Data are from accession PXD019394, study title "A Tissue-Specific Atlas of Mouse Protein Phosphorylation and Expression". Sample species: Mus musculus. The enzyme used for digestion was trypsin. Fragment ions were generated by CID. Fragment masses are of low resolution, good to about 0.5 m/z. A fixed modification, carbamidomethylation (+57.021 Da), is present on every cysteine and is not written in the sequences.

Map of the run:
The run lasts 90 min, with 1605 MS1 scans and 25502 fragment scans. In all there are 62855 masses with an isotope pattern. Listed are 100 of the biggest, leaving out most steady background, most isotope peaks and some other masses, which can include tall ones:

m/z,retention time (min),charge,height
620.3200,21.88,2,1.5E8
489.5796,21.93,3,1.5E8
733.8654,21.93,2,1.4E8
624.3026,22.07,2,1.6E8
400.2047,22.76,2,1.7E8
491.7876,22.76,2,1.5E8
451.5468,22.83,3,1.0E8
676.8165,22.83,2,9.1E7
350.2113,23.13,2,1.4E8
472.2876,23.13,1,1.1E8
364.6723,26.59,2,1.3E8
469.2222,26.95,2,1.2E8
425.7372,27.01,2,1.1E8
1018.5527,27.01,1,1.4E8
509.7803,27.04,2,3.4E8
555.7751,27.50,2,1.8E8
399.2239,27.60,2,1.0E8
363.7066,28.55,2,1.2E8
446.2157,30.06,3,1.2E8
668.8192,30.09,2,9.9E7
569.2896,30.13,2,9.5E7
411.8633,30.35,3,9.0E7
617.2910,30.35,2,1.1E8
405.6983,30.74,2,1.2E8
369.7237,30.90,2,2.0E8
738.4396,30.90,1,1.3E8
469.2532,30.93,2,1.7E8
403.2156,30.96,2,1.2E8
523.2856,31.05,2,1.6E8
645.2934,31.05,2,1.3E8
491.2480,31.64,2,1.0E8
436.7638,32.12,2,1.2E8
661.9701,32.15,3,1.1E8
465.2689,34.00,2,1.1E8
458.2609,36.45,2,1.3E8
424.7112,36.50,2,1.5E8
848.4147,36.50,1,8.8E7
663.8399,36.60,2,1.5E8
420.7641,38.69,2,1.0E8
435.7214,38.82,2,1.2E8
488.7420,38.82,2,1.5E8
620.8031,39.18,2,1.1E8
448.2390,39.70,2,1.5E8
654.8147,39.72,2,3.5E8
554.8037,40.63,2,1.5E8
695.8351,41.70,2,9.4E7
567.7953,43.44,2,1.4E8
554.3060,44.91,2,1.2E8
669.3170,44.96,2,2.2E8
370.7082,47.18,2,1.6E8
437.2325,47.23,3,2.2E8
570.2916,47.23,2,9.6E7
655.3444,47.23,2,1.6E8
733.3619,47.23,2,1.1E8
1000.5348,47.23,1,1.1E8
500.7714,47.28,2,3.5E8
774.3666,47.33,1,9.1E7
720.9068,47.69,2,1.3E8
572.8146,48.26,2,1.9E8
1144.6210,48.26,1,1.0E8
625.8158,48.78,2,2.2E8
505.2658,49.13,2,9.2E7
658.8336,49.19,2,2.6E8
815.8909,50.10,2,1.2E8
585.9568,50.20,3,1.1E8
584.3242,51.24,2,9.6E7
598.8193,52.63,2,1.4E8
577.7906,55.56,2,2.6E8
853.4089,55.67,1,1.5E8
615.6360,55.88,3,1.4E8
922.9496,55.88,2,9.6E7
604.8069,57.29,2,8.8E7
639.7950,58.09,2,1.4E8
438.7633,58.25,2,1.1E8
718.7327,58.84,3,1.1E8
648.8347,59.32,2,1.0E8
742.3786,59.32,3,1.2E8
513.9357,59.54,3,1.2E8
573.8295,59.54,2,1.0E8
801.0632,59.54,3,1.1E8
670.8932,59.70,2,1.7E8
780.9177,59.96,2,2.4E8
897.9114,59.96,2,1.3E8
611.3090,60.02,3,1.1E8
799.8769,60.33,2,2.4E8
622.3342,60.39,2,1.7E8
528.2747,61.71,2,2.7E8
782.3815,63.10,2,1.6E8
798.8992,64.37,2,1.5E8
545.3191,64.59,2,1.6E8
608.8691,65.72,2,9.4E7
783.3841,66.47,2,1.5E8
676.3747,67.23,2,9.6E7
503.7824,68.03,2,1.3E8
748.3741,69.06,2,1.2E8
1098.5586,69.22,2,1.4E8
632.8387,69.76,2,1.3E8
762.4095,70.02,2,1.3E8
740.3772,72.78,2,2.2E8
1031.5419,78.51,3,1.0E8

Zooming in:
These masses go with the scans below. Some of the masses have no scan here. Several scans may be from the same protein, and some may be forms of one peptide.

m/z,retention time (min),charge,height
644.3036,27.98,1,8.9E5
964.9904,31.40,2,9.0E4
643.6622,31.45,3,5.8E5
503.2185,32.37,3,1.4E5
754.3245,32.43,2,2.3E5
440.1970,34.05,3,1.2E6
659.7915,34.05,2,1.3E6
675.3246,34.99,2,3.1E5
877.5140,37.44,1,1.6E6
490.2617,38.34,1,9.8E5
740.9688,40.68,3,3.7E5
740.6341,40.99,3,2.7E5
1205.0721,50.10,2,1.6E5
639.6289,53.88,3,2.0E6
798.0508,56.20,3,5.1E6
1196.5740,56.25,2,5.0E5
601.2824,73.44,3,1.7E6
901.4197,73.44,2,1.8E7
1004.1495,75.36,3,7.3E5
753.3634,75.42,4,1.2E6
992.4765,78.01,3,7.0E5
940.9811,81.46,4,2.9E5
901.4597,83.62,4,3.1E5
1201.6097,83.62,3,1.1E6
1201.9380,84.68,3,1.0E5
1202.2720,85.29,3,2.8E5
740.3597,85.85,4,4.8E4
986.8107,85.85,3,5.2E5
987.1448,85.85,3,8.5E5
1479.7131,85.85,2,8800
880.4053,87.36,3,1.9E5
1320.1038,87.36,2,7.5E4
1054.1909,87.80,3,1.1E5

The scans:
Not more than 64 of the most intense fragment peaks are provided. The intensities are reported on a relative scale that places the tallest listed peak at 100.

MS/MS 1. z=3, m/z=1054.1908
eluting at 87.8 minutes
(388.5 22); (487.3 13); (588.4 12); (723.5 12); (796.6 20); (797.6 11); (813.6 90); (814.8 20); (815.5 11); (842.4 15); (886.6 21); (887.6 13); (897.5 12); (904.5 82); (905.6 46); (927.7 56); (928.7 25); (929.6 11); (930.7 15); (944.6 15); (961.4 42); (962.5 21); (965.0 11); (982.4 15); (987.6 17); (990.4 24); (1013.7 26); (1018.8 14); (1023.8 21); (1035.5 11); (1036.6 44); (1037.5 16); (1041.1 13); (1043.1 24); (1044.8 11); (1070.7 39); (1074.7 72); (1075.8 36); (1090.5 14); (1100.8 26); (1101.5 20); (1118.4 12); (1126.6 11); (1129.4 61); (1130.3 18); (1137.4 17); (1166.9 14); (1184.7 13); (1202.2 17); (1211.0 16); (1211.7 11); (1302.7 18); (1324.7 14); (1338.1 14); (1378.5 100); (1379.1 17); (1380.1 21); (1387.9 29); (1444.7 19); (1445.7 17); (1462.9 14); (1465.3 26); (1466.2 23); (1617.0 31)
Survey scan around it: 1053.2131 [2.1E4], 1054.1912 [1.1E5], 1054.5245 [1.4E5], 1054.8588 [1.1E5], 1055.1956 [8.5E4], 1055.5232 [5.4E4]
Fragment assignments: 388.5 [y(4)], 487.3 [y(5)], 588.4 [y(6)], 813.6 [y(8)], 927.7 [y(9)], 1074.7 [y(10)], 1302.7 [y(12)], 1100.8 [y(20)²⁺], 1129.4 [y(21)²⁺], 1211.0 [y(22)²⁺], 904.5 [b(8)], 961.4 [b(9)], 1617.0 [b(15)], 987.6 [b(18)²⁺], 1338.1 [b(24)²⁺], 1465.3 [b(27)²⁺], 723.5 [b(7)-H2O], 886.6 [b(8)-H2O], 944.6 [b(9)-NH3], 1378.5 [b(25)-H2O²⁺], 814.8 [y(8) 13C], 887.6 [b(8)-H2O 13C], 905.6 [b(8) 13C], 928.7 [y(9) 13C], 962.5 [b(9) 13C], 1075.8 [y(10) 13C]
Best hit: PQDLTDAYGPPSNFLEIDIFNPQTVGVGR
Confidence: 90%

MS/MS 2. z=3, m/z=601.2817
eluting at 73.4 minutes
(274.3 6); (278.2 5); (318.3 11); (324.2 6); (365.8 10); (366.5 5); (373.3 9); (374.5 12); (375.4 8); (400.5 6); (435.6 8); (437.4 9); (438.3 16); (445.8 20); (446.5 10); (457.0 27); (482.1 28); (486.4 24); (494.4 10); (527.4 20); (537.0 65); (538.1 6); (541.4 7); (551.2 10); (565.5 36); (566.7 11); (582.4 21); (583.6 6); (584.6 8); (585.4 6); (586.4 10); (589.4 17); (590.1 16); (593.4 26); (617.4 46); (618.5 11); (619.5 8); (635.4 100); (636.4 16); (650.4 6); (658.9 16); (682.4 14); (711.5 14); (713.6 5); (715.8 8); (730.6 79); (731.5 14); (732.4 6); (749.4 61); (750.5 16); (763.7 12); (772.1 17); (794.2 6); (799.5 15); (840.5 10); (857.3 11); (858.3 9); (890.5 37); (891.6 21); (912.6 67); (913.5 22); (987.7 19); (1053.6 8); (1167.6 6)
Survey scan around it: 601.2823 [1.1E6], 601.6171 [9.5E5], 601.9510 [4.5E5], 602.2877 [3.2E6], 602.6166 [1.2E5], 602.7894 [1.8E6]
Fragment assignments: 635.4 [y(5)], 318.3 [y(5)²⁺], 749.4 [y(6)], 912.6 [y(7)], 457.0 [y(7)²⁺], 537.0 [y(8)²⁺], 593.4 [y(9)²⁺], 658.9 [y(10)²⁺], 772.1 [y(12)²⁺], 373.3 [b(3)], 486.4 [b(4)], 617.4 [b(5)], 730.6 [b(6)], 890.5 [b(7)], 445.8 [b(7)²⁺], 1053.6 [b(8)], 527.4 [b(8)²⁺], 1167.6 [b(9)], 713.6 [b(6)-NH3], 589.4 [a(5)], 618.5 [b(5) 13C], 636.4 [y(5) 13C], 731.5 [b(6) 13C], 750.5 [y(6) 13C], 891.6 [b(7) 13C], 913.5 [y(7) 13C]
Best hit: MQLIMLCYNPDFEK
Confidence: 85%
Other contenders: other 15%

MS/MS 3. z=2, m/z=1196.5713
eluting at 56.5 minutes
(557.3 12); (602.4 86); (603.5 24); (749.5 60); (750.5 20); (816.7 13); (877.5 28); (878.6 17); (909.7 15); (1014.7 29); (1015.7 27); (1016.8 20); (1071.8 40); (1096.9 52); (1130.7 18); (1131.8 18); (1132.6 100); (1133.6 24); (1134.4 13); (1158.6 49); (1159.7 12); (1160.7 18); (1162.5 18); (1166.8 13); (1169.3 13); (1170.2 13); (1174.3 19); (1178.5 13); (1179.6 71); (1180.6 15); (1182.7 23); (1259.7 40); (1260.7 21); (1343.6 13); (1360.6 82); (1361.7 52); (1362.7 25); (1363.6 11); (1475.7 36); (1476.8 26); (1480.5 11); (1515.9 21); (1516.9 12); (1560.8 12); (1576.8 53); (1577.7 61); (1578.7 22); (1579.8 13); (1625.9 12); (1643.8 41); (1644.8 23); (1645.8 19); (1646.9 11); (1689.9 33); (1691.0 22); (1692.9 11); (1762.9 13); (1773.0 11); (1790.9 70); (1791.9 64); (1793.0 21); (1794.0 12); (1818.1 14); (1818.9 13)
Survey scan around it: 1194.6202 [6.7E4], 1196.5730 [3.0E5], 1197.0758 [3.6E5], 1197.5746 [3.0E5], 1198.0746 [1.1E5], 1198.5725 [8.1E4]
Fragment assignments: 602.4 [y(5)], 749.5 [y(6)], 877.5 [y(7)], 1158.6 [y(10)], 1259.7 [y(11)], 1360.6 [y(12)], 1475.7 [y(13)], 1576.8 [y(14)], 1689.9 [y(15)], 1818.1 [y(16)], 909.7 [y(16)²⁺], 1096.9 [y(19)²⁺], 1133.6 [b(10)], 1515.9 [b(14)], 1643.8 [b(15)], 1790.9 [b(16)], 557.3 [b(5)-H2O], 1773.0 [b(16)-H2O], 1762.9 [a(16)], 1014.7 [y(8) or b(9)-H2O], 603.5 [y(5) 13C], 750.5 [y(6) 13C], 878.6 [y(7) 13C], 1159.7 [y(10) 13C], 1260.7 [y(11) 13C], 1361.7 [y(12) 13C], 1476.8 [y(13) 13C], 1516.9 [b(14) 13C], 1577.7 [y(14) 13C], 1644.8 [b(15) 13C], 1691.0 [y(15) 13C], 1791.9 [b(16) 13C], 1818.9 [y(16) 13C]
Best hit: SICTLQITDTTGSHQFPAMQR
Confidence: 99%

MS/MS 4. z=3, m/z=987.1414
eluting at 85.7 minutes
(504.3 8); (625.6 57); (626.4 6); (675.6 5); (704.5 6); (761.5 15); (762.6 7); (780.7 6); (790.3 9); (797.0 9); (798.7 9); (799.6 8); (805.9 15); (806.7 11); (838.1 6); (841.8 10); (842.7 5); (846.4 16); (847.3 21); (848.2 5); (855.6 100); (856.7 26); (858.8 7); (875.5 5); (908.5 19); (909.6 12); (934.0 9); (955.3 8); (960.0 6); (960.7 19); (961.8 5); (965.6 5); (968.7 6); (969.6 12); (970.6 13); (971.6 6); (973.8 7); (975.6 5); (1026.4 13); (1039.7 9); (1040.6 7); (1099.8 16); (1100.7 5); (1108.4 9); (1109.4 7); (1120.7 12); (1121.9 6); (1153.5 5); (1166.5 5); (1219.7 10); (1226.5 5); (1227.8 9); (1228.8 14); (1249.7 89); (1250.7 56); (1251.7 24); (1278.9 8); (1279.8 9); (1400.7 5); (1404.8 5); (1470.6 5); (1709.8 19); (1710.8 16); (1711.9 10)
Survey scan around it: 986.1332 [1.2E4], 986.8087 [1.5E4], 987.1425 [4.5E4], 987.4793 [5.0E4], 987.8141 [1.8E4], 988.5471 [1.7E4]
Fragment assignments: none made
Best hit: not identified

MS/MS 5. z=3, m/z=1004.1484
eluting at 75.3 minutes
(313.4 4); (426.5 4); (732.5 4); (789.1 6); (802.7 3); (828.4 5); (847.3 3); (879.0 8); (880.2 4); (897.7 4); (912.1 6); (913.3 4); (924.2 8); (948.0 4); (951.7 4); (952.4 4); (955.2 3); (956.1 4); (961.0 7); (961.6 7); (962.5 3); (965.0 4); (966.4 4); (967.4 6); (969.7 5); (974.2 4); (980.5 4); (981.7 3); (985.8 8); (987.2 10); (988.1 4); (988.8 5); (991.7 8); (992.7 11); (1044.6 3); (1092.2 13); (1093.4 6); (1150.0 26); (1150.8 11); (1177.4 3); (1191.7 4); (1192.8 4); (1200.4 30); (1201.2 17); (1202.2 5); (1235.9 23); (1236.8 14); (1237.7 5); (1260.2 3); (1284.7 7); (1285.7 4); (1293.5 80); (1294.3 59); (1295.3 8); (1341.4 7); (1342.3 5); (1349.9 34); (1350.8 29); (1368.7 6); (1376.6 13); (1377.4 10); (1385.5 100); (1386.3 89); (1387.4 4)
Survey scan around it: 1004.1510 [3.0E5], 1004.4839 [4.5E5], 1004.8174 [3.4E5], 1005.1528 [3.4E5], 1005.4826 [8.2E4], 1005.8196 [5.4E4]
Fragment assignments: 732.5 [y(13)²⁺], 789.1 [y(14)²⁺], 912.1 [y(16)²⁺], 1092.2 [y(19)²⁺], 1150.0 [y(20)²⁺], 1200.4 [y(21)²⁺], 1235.9 [y(22)²⁺], 1349.9 [y(24)²⁺], 1385.5 [y(25)²⁺], 924.2 [y(25)³⁺], 313.4 [b(3)], 828.4 [b(8)], 985.8 [b(18)²⁺], 1293.5 [y(11) or y(23)²⁺], 1376.6 [y(25)-H2O²⁺ or y(25)-NH3²⁺]
Best hit: IQAIDATDSCIMDIGLDHMVGLEHVEK
Confidence: 90%

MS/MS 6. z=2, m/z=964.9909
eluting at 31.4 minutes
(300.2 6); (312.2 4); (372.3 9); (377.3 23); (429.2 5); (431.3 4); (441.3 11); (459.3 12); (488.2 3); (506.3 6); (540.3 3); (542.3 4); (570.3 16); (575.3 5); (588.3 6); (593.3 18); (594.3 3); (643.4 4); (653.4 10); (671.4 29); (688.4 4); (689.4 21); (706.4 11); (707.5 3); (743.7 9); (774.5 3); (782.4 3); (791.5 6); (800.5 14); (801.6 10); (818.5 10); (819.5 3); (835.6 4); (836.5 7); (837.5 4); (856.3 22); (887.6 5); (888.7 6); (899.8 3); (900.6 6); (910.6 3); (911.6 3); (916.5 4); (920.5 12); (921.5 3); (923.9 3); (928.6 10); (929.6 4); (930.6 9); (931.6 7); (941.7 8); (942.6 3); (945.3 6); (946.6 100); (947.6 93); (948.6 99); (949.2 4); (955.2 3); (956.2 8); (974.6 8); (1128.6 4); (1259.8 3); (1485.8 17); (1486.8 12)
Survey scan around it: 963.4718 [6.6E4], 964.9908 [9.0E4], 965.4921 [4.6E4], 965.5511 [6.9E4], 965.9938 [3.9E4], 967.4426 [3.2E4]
Fragment assignments: 916.5 [y(7)], 1259.8 [y(10)], 1485.8 [y(12)], 743.7 [y(12)²⁺], 856.3 [y(14)²⁺], 653.4 [b(6)-NH3], 956.2 [precursor-H2O²⁺], 1486.8 [y(12) 13C]
Best hit: MSPKPELTEDQKQEIR
Confidence: 90%

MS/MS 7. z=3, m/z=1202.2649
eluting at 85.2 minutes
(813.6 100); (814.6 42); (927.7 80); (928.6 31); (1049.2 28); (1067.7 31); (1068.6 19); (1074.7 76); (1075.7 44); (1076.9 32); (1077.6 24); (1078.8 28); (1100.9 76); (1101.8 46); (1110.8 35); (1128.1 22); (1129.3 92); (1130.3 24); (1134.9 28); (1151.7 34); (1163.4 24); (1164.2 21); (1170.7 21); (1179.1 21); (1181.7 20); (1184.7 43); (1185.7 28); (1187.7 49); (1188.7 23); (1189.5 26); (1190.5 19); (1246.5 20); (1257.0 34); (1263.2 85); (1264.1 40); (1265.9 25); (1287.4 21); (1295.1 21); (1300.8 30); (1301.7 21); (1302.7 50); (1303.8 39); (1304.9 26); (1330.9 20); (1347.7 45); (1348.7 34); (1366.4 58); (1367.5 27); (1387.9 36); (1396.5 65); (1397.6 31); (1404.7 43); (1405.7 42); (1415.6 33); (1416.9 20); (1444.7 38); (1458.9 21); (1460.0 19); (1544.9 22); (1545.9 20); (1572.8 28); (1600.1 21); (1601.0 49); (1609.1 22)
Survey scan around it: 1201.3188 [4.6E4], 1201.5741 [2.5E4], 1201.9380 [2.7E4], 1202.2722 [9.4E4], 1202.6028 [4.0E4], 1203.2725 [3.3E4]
Fragment assignments: 813.6 [y(8)], 927.7 [y(9)], 1074.7 [y(10)], 1187.7 [y(11)], 1302.7 [y(12)], 1544.9 [y(14)], 1184.7 [b(11)], 1347.7 [b(12)], 1404.7 [b(13)], 1170.7 [y(11)-NH3], 1330.9 [b(24)-H2O²⁺], 814.6 [y(8) 13C], 928.6 [y(9) 13C], 1075.7 [y(10) 13C], 1185.7 [b(11) 13C], 1188.7 [y(11) 13C], 1303.8 [y(12) 13C], 1348.7 [b(12) 13C], 1405.7 [b(13) 13C], 1545.9 [y(14) 13C]
Best hit: LN[Deamidated]SKPQDLTDAYGPPSN[Deamidated]FLEIDIFNPQTVGVGR
Confidence: 40%
Other contenders: LNSKPQ[Deamidated]DLTDAYGPPSN[Deamidated]FLEIDIFNPQTVGVGR 15%; LN[Deamidated]SKPQDLTDAYGPPSNFLEIDIFN[Deamidated]PQTVGVGR 10%; LN[Deamidated]SKPQ[Deamidated]DLTDAYGPPSNFLEIDIFNPQTVGVGR 5%; other 30%
Same sequence; the site is what is uncertain.

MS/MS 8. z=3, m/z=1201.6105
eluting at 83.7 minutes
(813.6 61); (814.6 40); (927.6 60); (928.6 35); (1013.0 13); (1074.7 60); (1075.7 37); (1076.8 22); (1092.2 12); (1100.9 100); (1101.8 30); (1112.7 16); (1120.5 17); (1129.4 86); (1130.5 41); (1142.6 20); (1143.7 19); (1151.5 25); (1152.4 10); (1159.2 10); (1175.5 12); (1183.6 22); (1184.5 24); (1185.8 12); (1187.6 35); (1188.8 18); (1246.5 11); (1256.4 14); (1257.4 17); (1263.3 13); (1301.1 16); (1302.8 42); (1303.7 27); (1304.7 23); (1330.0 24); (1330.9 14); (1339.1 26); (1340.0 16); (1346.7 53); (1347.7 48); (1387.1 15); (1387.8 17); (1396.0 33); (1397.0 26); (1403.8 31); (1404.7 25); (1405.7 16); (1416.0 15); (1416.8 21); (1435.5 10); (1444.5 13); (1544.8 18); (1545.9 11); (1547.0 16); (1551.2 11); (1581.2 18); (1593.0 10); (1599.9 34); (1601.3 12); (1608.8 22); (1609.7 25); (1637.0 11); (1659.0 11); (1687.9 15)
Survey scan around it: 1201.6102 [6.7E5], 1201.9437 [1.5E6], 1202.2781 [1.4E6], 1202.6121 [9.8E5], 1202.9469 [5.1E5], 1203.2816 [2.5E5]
Against scan 1, this peptide measures about 442.26 Da heavier. Recurring here: that scan's y(8), y(9), y(10), y(12), y(20)²⁺ and y(21)²⁺. Shifted by that mass: scan 1's b(8) to 1346.7 (b(12) here), b(9) to 1403.8 (b(13) here).
Fragment assignments: 813.6 [y(8)], 927.6 [y(9)], 1074.7 [y(10)], 1187.6 [y(11)], 1302.8 [y(12)], 1416.0 [y(13)], 1544.8 [y(14)], 1100.9 [y(20)²⁺], 1129.4 [y(21)²⁺], 1246.5 [y(23)²⁺], 1581.2 [y(29)²⁺], 1112.7 [b(10)], 1346.7 [b(12)], 1403.8 [b(13)], 1151.5 [b(21)²⁺], 1339.1 [b(24)²⁺], 1396.0 [b(25)²⁺], 1444.5 [b(26)²⁺], 1637.0 [b(30)²⁺], 1256.4 [b(23)-H2O²⁺], 1435.5 [b(26)-H2O²⁺], 814.6 [y(8) 13C], 928.6 [y(9) 13C], 1075.7 [y(10) 13C], 1188.8 [y(11) 13C], 1347.7 [b(12) 13C], 1404.7 [b(13) 13C], 1545.9 [y(14) 13C]
Best hit: LNSKPQDLTDAYGPPSNFLEIDIFNPQTVGVGR
Confidence: 99%

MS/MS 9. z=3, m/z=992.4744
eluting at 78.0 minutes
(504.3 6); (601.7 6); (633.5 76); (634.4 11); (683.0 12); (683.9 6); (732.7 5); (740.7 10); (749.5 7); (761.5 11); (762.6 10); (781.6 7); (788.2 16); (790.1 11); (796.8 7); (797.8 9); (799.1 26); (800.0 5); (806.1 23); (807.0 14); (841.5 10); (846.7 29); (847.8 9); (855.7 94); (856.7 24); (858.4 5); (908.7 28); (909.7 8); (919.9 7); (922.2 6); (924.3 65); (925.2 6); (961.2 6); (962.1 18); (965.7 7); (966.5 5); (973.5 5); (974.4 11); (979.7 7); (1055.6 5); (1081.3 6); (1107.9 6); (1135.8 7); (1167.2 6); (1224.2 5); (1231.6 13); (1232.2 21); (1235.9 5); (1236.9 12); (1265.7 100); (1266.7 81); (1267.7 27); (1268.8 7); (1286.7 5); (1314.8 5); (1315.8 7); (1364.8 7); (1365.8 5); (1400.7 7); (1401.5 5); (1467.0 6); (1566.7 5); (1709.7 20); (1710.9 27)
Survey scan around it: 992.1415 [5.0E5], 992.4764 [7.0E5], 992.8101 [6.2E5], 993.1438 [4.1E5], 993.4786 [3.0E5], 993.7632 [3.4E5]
Fragment assignments: 504.3 [y(4)], 761.5 [y(7)], 908.7 [y(8)], 1055.6 [y(9)], 1265.7 [y(11)], 633.5 [y(11)²⁺], 1364.8 [y(12)], 683.0 [y(12)²⁺], 788.2 [y(14)²⁺], 1224.2 [y(21)²⁺], 749.5 [b(13)²⁺], 806.1 [b(14)²⁺], 1709.7 [b(15)], 855.7 [b(15)²⁺], 1107.9 [b(19)²⁺], 1286.7 [b(23)²⁺], 796.8 [b(14)-H2O²⁺], 846.7 [b(15)-H2O²⁺], 740.7 [b(13)-H2O²⁺ or b(13)-NH3²⁺], 909.7 [y(8) 13C], 1266.7 [y(11) 13C], 1365.8 [y(12) 13C]
Best hit: DISVLQCHGDCDPLVPLM[Oxidation]FGSLTVER at M+1
Confidence: 85%
Other contenders: other 15%

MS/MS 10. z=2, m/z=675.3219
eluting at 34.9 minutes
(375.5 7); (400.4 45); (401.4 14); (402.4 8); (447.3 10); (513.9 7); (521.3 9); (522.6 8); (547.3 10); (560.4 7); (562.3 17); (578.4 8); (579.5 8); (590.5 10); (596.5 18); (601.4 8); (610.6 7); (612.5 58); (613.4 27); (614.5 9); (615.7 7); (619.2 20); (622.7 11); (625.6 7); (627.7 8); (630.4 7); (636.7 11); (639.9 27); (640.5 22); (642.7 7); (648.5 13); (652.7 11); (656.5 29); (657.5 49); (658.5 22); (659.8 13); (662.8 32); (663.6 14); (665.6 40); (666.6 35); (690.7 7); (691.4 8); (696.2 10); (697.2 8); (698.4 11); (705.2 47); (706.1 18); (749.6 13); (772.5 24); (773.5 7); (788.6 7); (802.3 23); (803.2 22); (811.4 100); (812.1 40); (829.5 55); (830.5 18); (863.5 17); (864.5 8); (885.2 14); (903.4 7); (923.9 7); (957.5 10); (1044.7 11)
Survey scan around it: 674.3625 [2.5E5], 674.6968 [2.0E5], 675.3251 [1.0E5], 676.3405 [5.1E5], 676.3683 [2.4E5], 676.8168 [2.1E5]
Fragment assignments: 447.3 [y(4)], 562.3 [y(5)], 772.5 [y(7)], 829.5 [y(8)], 957.5 [y(9)], 1044.7 [y(10)], 596.5 [y(11)²⁺], 639.9 [y(12)²⁺], 521.3 [b(5)], 578.4 [b(6)], 788.6 [b(8)], 903.4 [b(9)], 560.4 [b(6)-H2O], 773.5 [y(7) 13C], 830.5 [y(8) 13C]
Best hit: ASFSQGPIN[Deamidated]SANR
Confidence: 95%

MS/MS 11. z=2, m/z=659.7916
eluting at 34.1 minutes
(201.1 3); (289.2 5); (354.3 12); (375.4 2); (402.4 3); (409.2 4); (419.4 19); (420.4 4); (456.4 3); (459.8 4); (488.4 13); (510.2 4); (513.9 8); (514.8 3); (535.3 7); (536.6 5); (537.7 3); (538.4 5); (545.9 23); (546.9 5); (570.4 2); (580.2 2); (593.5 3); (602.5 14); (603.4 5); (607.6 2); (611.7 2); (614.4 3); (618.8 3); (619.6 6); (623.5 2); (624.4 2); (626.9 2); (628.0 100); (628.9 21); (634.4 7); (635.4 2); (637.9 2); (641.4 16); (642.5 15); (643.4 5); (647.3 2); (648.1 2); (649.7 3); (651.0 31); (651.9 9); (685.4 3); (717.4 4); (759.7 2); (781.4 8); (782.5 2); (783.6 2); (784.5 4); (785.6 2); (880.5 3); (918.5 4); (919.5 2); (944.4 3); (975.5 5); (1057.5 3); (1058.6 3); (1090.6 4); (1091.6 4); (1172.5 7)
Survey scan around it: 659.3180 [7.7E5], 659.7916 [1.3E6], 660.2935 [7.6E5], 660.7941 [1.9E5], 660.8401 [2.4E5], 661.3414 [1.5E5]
Fragment assignments: 375.4 [y(3)], 535.3 [y(4)], 634.4 [y(5)], 781.4 [y(6)], 918.5 [y(7)], 459.8 [y(7)²⁺], 975.5 [y(8)], 488.4 [y(8)²⁺], 1090.6 [y(9)], 545.9 [y(9)²⁺], 602.5 [y(10)²⁺], 538.4 [b(5)], 685.4 [b(6)], 784.5 [b(7)], 944.4 [b(8)], 1057.5 [b(9)], 1172.5 [b(10)], 651.0 [precursor-H2O²⁺], 635.4 [y(5) 13C], 782.5 [y(6) 13C], 785.6 [b(7) 13C], 919.5 [y(7) 13C], 1058.6 [b(9) 13C]
Best hit: DIDGHM[Oxidation]VCLDK
Confidence: 99%

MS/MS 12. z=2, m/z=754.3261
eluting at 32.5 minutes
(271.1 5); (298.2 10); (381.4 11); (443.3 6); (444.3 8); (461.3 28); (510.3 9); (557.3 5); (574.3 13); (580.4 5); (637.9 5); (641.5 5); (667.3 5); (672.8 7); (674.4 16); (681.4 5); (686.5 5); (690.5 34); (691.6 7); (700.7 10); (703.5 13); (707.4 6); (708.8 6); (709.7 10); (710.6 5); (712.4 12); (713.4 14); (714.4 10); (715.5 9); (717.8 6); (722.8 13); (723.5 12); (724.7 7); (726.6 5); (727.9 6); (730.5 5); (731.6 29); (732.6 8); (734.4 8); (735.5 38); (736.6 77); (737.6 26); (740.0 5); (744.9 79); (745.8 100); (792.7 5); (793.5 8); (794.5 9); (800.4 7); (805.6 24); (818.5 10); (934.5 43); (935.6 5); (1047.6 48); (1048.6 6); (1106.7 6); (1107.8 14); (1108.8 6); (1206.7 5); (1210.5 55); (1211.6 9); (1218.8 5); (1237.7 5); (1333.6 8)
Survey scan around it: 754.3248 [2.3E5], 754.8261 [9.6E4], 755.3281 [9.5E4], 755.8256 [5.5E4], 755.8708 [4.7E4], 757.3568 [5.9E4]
Fragment assignments: 690.5 [y(5)], 805.6 [y(6)], 934.5 [y(7)], 1047.6 [y(8)], 1210.5 [y(9)], 674.4 [y(10)²⁺], 298.2 [b(2)], 461.3 [b(3)], 574.3 [b(4)], 703.5 [b(5)], 818.5 [b(6)], 1333.6 [b(10)], 667.3 [b(10)²⁺], 443.3 [b(3)-H2O], 557.3 [b(4)-NH3], 800.4 [b(6)-H2O], 745.8 [precursor-H2O²⁺], 691.6 [y(5) 13C], 935.6 [y(7) 13C], 1048.6 [y(8) 13C], 1211.6 [y(9) 13C]
Best hit: CHYIEDNCLQR
Confidence: 99%

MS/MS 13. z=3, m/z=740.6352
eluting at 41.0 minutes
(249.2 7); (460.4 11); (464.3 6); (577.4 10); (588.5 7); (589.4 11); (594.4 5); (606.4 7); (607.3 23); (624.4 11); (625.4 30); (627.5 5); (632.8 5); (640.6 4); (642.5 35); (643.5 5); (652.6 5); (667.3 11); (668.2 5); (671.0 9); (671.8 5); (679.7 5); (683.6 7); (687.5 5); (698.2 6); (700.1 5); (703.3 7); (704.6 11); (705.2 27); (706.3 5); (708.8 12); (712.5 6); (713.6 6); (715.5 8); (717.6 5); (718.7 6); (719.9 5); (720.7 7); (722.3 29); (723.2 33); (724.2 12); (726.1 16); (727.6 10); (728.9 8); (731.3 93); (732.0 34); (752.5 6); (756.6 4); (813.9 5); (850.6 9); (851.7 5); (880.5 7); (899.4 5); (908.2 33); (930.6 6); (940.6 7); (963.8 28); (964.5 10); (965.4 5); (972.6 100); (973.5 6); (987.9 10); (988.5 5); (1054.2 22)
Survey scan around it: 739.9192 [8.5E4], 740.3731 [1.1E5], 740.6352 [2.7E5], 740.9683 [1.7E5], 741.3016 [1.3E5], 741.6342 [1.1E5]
Fragment assignments: 752.5 [y(6)], 880.5 [y(7)], 813.9 [y(13)²⁺], 908.2 [y(15)²⁺], 972.6 [y(16)²⁺], 1054.2 [y(17)²⁺], 594.4 [b(5)], 671.0 [b(11)²⁺], 930.6 [b(15)²⁺], 987.9 [b(16)²⁺], 731.3 [y(12)-H2O²⁺], 723.2 [b(6)-H2O], 249.2 [a(2)], 724.2 [b(6)-H2O 13C]
Best hit: IYEGMM[Oxidation]HSSCQQEMMDVK
Confidence: 90%
Other contenders: IYEGM[Oxidation]MHSSCQQEMMDVK 10%
Same sequence; the site is what is uncertain.

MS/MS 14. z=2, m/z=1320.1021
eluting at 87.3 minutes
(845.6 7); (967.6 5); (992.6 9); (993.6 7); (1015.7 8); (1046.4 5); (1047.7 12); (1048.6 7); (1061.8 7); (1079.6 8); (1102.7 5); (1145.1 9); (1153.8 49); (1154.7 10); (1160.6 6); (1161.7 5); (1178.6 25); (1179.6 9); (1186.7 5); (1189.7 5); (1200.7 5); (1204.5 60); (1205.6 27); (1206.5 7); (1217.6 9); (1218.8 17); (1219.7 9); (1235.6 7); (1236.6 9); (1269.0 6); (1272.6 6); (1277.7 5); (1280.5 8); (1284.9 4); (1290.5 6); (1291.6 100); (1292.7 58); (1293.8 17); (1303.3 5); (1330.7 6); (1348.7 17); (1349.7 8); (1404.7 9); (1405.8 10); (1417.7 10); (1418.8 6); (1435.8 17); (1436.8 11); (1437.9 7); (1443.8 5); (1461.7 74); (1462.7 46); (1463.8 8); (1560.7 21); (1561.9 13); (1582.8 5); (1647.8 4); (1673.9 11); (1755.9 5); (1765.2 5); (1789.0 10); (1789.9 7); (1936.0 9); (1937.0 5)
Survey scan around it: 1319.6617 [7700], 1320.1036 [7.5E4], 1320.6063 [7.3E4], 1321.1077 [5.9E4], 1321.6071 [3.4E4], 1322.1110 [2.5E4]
Fragment assignments: 992.6 [y(9)], 1204.5 [y(11)], 1291.6 [y(12)], 1404.7 [y(13)], 1461.7 [y(14)], 1560.7 [y(15)], 1673.9 [y(16)], 1789.0 [y(17)], 1936.0 [y(18)], 1061.8 [y(19)²⁺], 1153.8 [y(21)²⁺], 1079.6 [b(9)], 1178.6 [b(10)], 1235.6 [b(11)], 1348.7 [b(12)], 1435.8 [b(13)], 1647.8 [b(15)], 1186.7 [y(11)-H2O], 1443.8 [y(14)-H2O], 1160.6 [b(10)-H2O], 1217.6 [b(11)-H2O], 1330.7 [b(12)-H2O], 1417.7 [b(13)-H2O], 993.6 [y(9) 13C], 1161.7 [b(10)-H2O 13C], 1179.6 [b(10) 13C], 1205.6 [y(11) 13C], 1292.7 [y(12) 13C], 1349.7 [b(12) 13C], 1405.8 [y(13) 13C], 1418.8 [b(13)-H2O 13C], 1436.8 [b(13) 13C], 1462.7 [y(14) 13C], 1561.9 [y(15) 13C], 1789.9 [y(17) 13C], 1937.0 [y(18) 13C]
Best hit: MAMPSWFDIVGLSPDSQEDESGIK
Confidence: 99%

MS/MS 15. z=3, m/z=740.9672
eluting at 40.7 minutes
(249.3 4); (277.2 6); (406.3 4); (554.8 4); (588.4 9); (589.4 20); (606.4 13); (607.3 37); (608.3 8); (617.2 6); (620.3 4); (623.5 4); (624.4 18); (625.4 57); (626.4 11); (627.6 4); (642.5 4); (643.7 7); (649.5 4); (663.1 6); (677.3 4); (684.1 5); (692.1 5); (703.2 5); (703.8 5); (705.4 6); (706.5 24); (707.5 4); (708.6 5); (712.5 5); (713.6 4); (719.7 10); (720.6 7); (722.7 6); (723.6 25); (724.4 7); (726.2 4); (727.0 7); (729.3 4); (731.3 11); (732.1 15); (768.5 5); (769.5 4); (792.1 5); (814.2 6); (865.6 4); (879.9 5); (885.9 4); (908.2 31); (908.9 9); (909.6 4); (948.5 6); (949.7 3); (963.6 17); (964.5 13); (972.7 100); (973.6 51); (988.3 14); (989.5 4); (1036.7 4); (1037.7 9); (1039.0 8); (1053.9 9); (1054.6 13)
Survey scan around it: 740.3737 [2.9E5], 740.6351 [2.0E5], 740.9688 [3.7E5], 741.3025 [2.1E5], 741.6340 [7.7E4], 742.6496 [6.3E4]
Against scan 13, this peptide measures about 1.00 Da heavier. The peaks in common include that scan's b(16)²⁺, y(15)²⁺, y(16)²⁺ and y(17)²⁺.
Fragment assignments: 879.9 [y(14)²⁺], 908.2 [y(15)²⁺], 972.7 [y(16)²⁺], 1054.6 [y(17)²⁺], 277.2 [b(2)], 406.3 [b(3)], 988.3 [b(16)²⁺], 1037.7 [b(17)²⁺], 249.3 [a(2)]
Best hit: IYEGMMHSSCQ[Deamidated]QEM[Oxidation]MDVK
Confidence: 55%
Other contenders: IYEGMMHSSCQQ[Deamidated]EM[Oxidation]MDVK 30%; other 15%

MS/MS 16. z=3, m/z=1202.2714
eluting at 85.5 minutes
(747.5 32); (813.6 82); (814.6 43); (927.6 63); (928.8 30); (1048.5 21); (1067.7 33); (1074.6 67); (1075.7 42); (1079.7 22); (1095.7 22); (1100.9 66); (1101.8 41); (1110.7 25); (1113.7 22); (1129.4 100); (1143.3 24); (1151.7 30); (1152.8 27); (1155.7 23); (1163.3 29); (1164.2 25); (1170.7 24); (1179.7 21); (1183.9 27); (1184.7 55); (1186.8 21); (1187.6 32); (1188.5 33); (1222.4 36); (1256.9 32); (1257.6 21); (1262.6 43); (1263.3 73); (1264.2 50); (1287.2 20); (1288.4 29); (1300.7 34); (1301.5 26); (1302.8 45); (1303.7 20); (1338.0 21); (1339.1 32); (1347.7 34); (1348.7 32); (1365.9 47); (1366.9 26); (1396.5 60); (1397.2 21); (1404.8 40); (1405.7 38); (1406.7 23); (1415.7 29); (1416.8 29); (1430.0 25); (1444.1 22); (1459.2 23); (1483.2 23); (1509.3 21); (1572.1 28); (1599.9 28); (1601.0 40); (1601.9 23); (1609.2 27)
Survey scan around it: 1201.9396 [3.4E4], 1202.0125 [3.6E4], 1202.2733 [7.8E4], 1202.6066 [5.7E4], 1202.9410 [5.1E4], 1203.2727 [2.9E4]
Fragment assignments: 813.6 [y(8)], 927.6 [y(9)], 1074.6 [y(10)], 1302.8 [y(12)], 1415.7 [y(13)], 1100.9 [y(20)²⁺], 1129.4 [y(21)²⁺], 1113.7 [b(10)], 1184.7 [b(11)], 1347.7 [b(12)], 1404.8 [b(13)], 1151.7 [b(21)²⁺], 1396.5 [b(25)²⁺], 1609.2 [b(29)²⁺], 1170.7 [y(11)-NH3], 1599.9 [b(29)-H2O²⁺], 814.6 [y(8) 13C], 928.8 [y(9) 13C], 1075.7 [y(10) 13C], 1348.7 [b(12) 13C], 1405.7 [b(13) 13C], 1416.8 [y(13) 13C]
Best hit: LN[Deamidated]SKPQDLTDAYGPPSNFLEIDIFNPQTVGVGR at M+1
Confidence: 75%
Other contenders: LN[Deamidated]SKPQDLTDAYGPPSN[Deamidated]FLEIDIFNPQTVGVGR 10%; other 15%

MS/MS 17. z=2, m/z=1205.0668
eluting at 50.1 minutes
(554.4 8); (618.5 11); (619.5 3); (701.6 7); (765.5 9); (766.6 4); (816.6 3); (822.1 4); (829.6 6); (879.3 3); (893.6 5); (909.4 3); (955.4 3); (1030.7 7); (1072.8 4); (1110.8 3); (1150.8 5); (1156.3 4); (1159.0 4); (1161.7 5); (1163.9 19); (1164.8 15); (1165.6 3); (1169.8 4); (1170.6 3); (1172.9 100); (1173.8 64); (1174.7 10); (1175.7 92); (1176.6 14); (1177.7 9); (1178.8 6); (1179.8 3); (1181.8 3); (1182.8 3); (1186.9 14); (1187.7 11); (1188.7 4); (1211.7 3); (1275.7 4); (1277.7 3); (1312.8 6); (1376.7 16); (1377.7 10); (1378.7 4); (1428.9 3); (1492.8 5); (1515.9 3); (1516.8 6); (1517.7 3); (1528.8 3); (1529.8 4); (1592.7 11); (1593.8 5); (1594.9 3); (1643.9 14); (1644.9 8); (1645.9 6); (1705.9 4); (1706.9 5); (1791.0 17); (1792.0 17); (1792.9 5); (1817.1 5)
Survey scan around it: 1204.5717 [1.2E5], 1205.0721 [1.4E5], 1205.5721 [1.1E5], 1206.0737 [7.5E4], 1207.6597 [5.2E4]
Fragment assignments: 618.5 [y(5)], 765.5 [y(6)], 893.6 [y(7)], 1030.7 [y(8)], 1275.7 [y(11)], 1376.7 [y(12)], 1592.7 [y(14)], 1705.9 [y(15)], 816.6 [b(7)], 1515.9 [b(14)], 1643.9 [b(15)], 1791.0 [b(16)], 619.5 [y(5) 13C], 766.6 [y(6) 13C], 1377.7 [y(12) 13C], 1593.8 [y(14) 13C], 1644.9 [b(15) 13C], 1706.9 [y(15) 13C], 1792.0 [b(16) 13C]
Best hit: SICTLQITDTTGSHQFPAM[Oxidation]QR at M+1
Confidence: 85%
Other contenders: other 15%

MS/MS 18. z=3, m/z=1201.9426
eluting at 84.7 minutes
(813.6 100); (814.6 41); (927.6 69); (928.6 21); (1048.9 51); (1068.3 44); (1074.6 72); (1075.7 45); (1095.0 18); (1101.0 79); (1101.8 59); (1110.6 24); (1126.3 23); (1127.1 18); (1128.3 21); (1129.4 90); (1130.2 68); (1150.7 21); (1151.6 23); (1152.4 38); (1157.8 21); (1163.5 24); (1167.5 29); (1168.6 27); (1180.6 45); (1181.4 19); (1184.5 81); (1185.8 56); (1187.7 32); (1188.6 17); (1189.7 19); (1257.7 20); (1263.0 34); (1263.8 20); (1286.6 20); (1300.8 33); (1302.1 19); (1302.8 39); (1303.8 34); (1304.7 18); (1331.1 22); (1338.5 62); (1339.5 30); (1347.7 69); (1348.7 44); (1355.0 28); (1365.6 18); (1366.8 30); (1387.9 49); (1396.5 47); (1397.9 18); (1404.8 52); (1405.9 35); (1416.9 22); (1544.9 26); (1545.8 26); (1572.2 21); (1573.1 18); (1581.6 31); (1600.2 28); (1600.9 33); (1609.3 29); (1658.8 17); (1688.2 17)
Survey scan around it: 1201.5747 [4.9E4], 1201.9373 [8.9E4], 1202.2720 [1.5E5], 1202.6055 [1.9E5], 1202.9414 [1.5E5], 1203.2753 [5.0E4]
Compared with scan 8, this peptide measures about 1.00 Da heavier. Shared peaks include that scan's y(8), y(9), y(10), y(11), y(12), y(14), y(20)²⁺ and y(21)²⁺.
Fragment assignments: 813.6 [y(8)], 927.6 [y(9)], 1074.6 [y(10)], 1187.7 [y(11)], 1302.8 [y(12)], 1544.9 [y(14)], 1101.0 [y(20)²⁺], 1129.4 [y(21)²⁺], 1126.3 [y(31)³⁺], 1347.7 [b(12)], 1404.8 [b(13)], 1095.0 [b(20)²⁺], 1151.6 [b(21)²⁺], 1396.5 [b(25)²⁺], 1609.3 [b(29)²⁺], 814.6 [y(8) 13C], 928.6 [y(9) 13C], 1075.7 [y(10) 13C], 1188.6 [y(11) 13C], 1348.7 [b(12) 13C], 1405.9 [b(13) 13C], 1545.8 [y(14) 13C]
Best hit: LN[Deamidated]SKPQDLTDAYGPPSNFLEIDIFNPQTVGVGR
Confidence: 50%
Other contenders: LNSKPQ[Deamidated]DLTDAYGPPSNFLEIDIFNPQTVGVGR 15%; LNSKPQDLTDAYGPPSN[Deamidated]FLEIDIFNPQTVGVGR 10%; LNSKPQDLTDAYGPPSNFLEIDIFNPQTVGVGR at M+1 5%; other 20%

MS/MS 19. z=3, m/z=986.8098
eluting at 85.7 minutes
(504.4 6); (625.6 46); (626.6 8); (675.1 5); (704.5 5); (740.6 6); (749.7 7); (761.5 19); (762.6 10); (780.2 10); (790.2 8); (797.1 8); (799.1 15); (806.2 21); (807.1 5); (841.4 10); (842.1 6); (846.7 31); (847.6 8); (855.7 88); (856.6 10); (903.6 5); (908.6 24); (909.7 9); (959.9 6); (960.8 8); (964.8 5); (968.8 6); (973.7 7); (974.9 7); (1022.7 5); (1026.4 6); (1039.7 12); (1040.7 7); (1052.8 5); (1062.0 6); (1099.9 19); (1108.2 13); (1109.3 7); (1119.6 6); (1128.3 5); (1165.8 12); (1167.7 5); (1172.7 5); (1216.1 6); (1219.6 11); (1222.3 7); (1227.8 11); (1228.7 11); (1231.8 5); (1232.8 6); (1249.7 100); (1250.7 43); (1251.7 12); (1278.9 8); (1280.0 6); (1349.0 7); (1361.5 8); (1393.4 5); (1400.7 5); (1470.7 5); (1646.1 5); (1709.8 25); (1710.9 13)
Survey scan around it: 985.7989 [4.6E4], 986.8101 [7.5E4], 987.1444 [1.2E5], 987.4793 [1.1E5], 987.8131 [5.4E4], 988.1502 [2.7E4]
Fragment assignments: 504.4 [y(4)], 704.5 [y(6)], 761.5 [y(7)], 908.6 [y(8)], 1039.7 [y(9)], 1249.7 [y(11)], 625.6 [y(11)²⁺], 1349.0 [y(12)], 675.1 [y(12)²⁺], 780.2 [y(14)²⁺], 1216.1 [y(21)²⁺], 1400.7 [b(12)], 749.7 [b(13)²⁺], 806.2 [b(14)²⁺], 1709.8 [b(15)], 855.7 [b(15)²⁺], 960.8 [b(17)²⁺], 1099.9 [b(19)²⁺], 1128.3 [b(20)²⁺], 1278.9 [b(23)²⁺], 1231.8 [y(11)-H2O], 1232.8 [y(11)-NH3], 740.6 [b(13)-H2O²⁺], 797.1 [b(14)-H2O²⁺], 846.7 [b(15)-H2O²⁺], 762.6 [y(7) 13C], 909.7 [y(8) 13C], 1040.7 [y(9) 13C], 1250.7 [y(11) 13C], 1710.9 [b(15) 13C]
Best hit: DISVLQCHGDCDPLVPLMFGSLTVER
Confidence: 99%

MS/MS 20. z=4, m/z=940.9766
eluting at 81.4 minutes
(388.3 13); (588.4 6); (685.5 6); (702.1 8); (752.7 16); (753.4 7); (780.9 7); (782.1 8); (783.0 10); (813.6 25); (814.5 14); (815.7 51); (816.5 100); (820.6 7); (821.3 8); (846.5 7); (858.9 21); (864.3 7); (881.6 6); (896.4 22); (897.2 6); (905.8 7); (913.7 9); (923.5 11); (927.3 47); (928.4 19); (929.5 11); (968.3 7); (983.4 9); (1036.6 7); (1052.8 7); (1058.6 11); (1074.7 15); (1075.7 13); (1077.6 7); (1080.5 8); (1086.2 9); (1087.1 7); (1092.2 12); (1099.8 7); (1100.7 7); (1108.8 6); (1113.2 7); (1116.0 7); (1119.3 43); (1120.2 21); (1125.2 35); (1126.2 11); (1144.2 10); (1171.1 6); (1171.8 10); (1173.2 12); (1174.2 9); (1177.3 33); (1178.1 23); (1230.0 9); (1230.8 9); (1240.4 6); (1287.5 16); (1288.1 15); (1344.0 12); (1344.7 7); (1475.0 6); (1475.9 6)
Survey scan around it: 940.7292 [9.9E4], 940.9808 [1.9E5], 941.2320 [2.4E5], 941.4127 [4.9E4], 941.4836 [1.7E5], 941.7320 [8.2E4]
Fragment assignments: 388.3 [y(4)], 588.4 [y(6)], 813.6 [y(8)], 927.3 [y(9)], 1074.7 [y(10)], 752.7 [b(13)²⁺], 780.9 [b(14)²⁺], 783.0 [b(21)³⁺], 1287.5 [b(23)²⁺], 858.9 [b(23)³⁺], 1475.0 [b(26)²⁺], 1058.6 [b(28)³⁺], 1125.2 [b(30)³⁺], 1177.3 [b(32)³⁺], 923.5 [b(8)-NH3], 1036.6 [b(9)-NH3], 1475.9 [a(13)], 1092.2 [y(20)-H2O²⁺ or b(29)³⁺], 814.5 [y(8) 13C], 928.4 [y(9) 13C], 1075.7 [y(10) 13C]
Best hit: RLN[Deamidated]SKPQDLTDAYGPPSN[Deamidated]FLEIDIFNPQTVGVGR
Confidence: 30%
Other contenders: RLN[Deamidated]SKPQDLTDAYGPPSNFLEIDIFN[Deamidated]PQTVGVGR 15%; RLNSKPQ[Deamidated]DLTDAYGPPSN[Deamidated]FLEIDIFNPQTVGVGR 10%; RLN[Deamidated]SKPQ[Deamidated]DLTDAYGPPSNFLEIDIFNPQTVGVGR 10%; other 35%
Same sequence; the site is what is uncertain.

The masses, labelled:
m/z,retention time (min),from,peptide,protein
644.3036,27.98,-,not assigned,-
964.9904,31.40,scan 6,MSPKPELTEDQKQEIR,Cetn2
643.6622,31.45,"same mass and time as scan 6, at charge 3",MSPKPELTEDQKQEIR,Cetn2
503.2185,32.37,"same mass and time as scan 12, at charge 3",CHYIEDNCLQR,Dmac2l
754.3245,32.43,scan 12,CHYIEDNCLQR,Dmac2l
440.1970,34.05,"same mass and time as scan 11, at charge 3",DIDGHM[Oxidation]VCLDK,Gpx4
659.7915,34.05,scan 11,DIDGHM[Oxidation]VCLDK,Gpx4
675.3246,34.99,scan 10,ASFSQGPIN[Deamidated]SANR,Lypla1
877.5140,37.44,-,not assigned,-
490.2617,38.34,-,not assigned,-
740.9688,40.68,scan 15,IYEGMMHSSCQ[Deamidated]QEM[Oxidation]MDVK (uncertain),Lypla1
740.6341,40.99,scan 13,IYEGMM[Oxidation]HSSCQQEMMDVK (site uncertain),Lypla1
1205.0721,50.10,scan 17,SICTLQITDTTGSHQFPAM[Oxidation]QR at M+1,Diras2
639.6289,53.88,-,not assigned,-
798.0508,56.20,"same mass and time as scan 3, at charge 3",SICTLQITDTTGSHQFPAMQR,Diras2
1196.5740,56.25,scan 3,SICTLQITDTTGSHQFPAMQR,Diras2
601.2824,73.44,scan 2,MQLIMLCYNPDFEK,Gstm1
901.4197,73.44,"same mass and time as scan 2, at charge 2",MQLIMLCYNPDFEK,Gstm1
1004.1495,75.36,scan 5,IQAIDATDSCIMDIGLDHMVGLEHVEK,Dmac2l
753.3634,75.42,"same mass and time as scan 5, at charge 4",IQAIDATDSCIMDIGLDHMVGLEHVEK,Dmac2l
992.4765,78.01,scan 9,DISVLQCHGDCDPLVPLM[Oxidation]FGSLTVER at M+1,Lypla1
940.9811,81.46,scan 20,RLN[Deamidated]SKPQDLTDAYGPPSN[Deamidated]FLEIDIFNPQTVGVGR (only a guess),"Snx12, if the peptide is right"
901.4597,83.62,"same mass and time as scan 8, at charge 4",LNSKPQDLTDAYGPPSNFLEIDIFNPQTVGVGR,Snx12
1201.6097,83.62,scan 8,LNSKPQDLTDAYGPPSNFLEIDIFNPQTVGVGR,Snx12
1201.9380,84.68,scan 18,LN[Deamidated]SKPQDLTDAYGPPSNFLEIDIFNPQTVGVGR (uncertain),"Snx12, if the peptide is right"
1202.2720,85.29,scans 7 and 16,LN[Deamidated]SKPQDLTDAYGPPSNFLEIDIFNPQTVGVGR at M+1 (modification uncertain),Snx12
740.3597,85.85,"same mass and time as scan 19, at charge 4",DISVLQCHGDCDPLVPLMFGSLTVER,Lypla1
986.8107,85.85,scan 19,DISVLQCHGDCDPLVPLMFGSLTVER,Lypla1
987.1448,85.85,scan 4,not assigned,-
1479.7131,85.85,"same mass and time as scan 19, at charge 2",DISVLQCHGDCDPLVPLMFGSLTVER,Lypla1
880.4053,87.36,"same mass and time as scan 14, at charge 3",MAMPSWFDIVGLSPDSQEDESGIK,Lypla1
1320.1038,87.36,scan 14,MAMPSWFDIVGLSPDSQEDESGIK,Lypla1
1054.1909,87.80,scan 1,PQDLTDAYGPPSNFLEIDIFNPQTVGVGR,Snx12

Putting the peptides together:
- Scans 1, 8 and 16: 2 peptides of Sorting nexin-12 (Snx12, O70493). These scans cover residues 12-44 of its 165 residues. Scans 7, 18 and 20 may belong here too.
- Scans 5 and 12: 2 peptides of ATP synthase subunit s, mitochondrial (Dmac2l, Q9CRA7). These scans cover residues 87-113 and 119-129 of its 200 residues.
- Scans 9, 10, 13, 14, 15 and 19: 4 peptides of Acyl-protein thioesterase 1 (Lypla1, P97823). These scans cover residues 67-90, 150-188 and 202-219 of its 230 residues.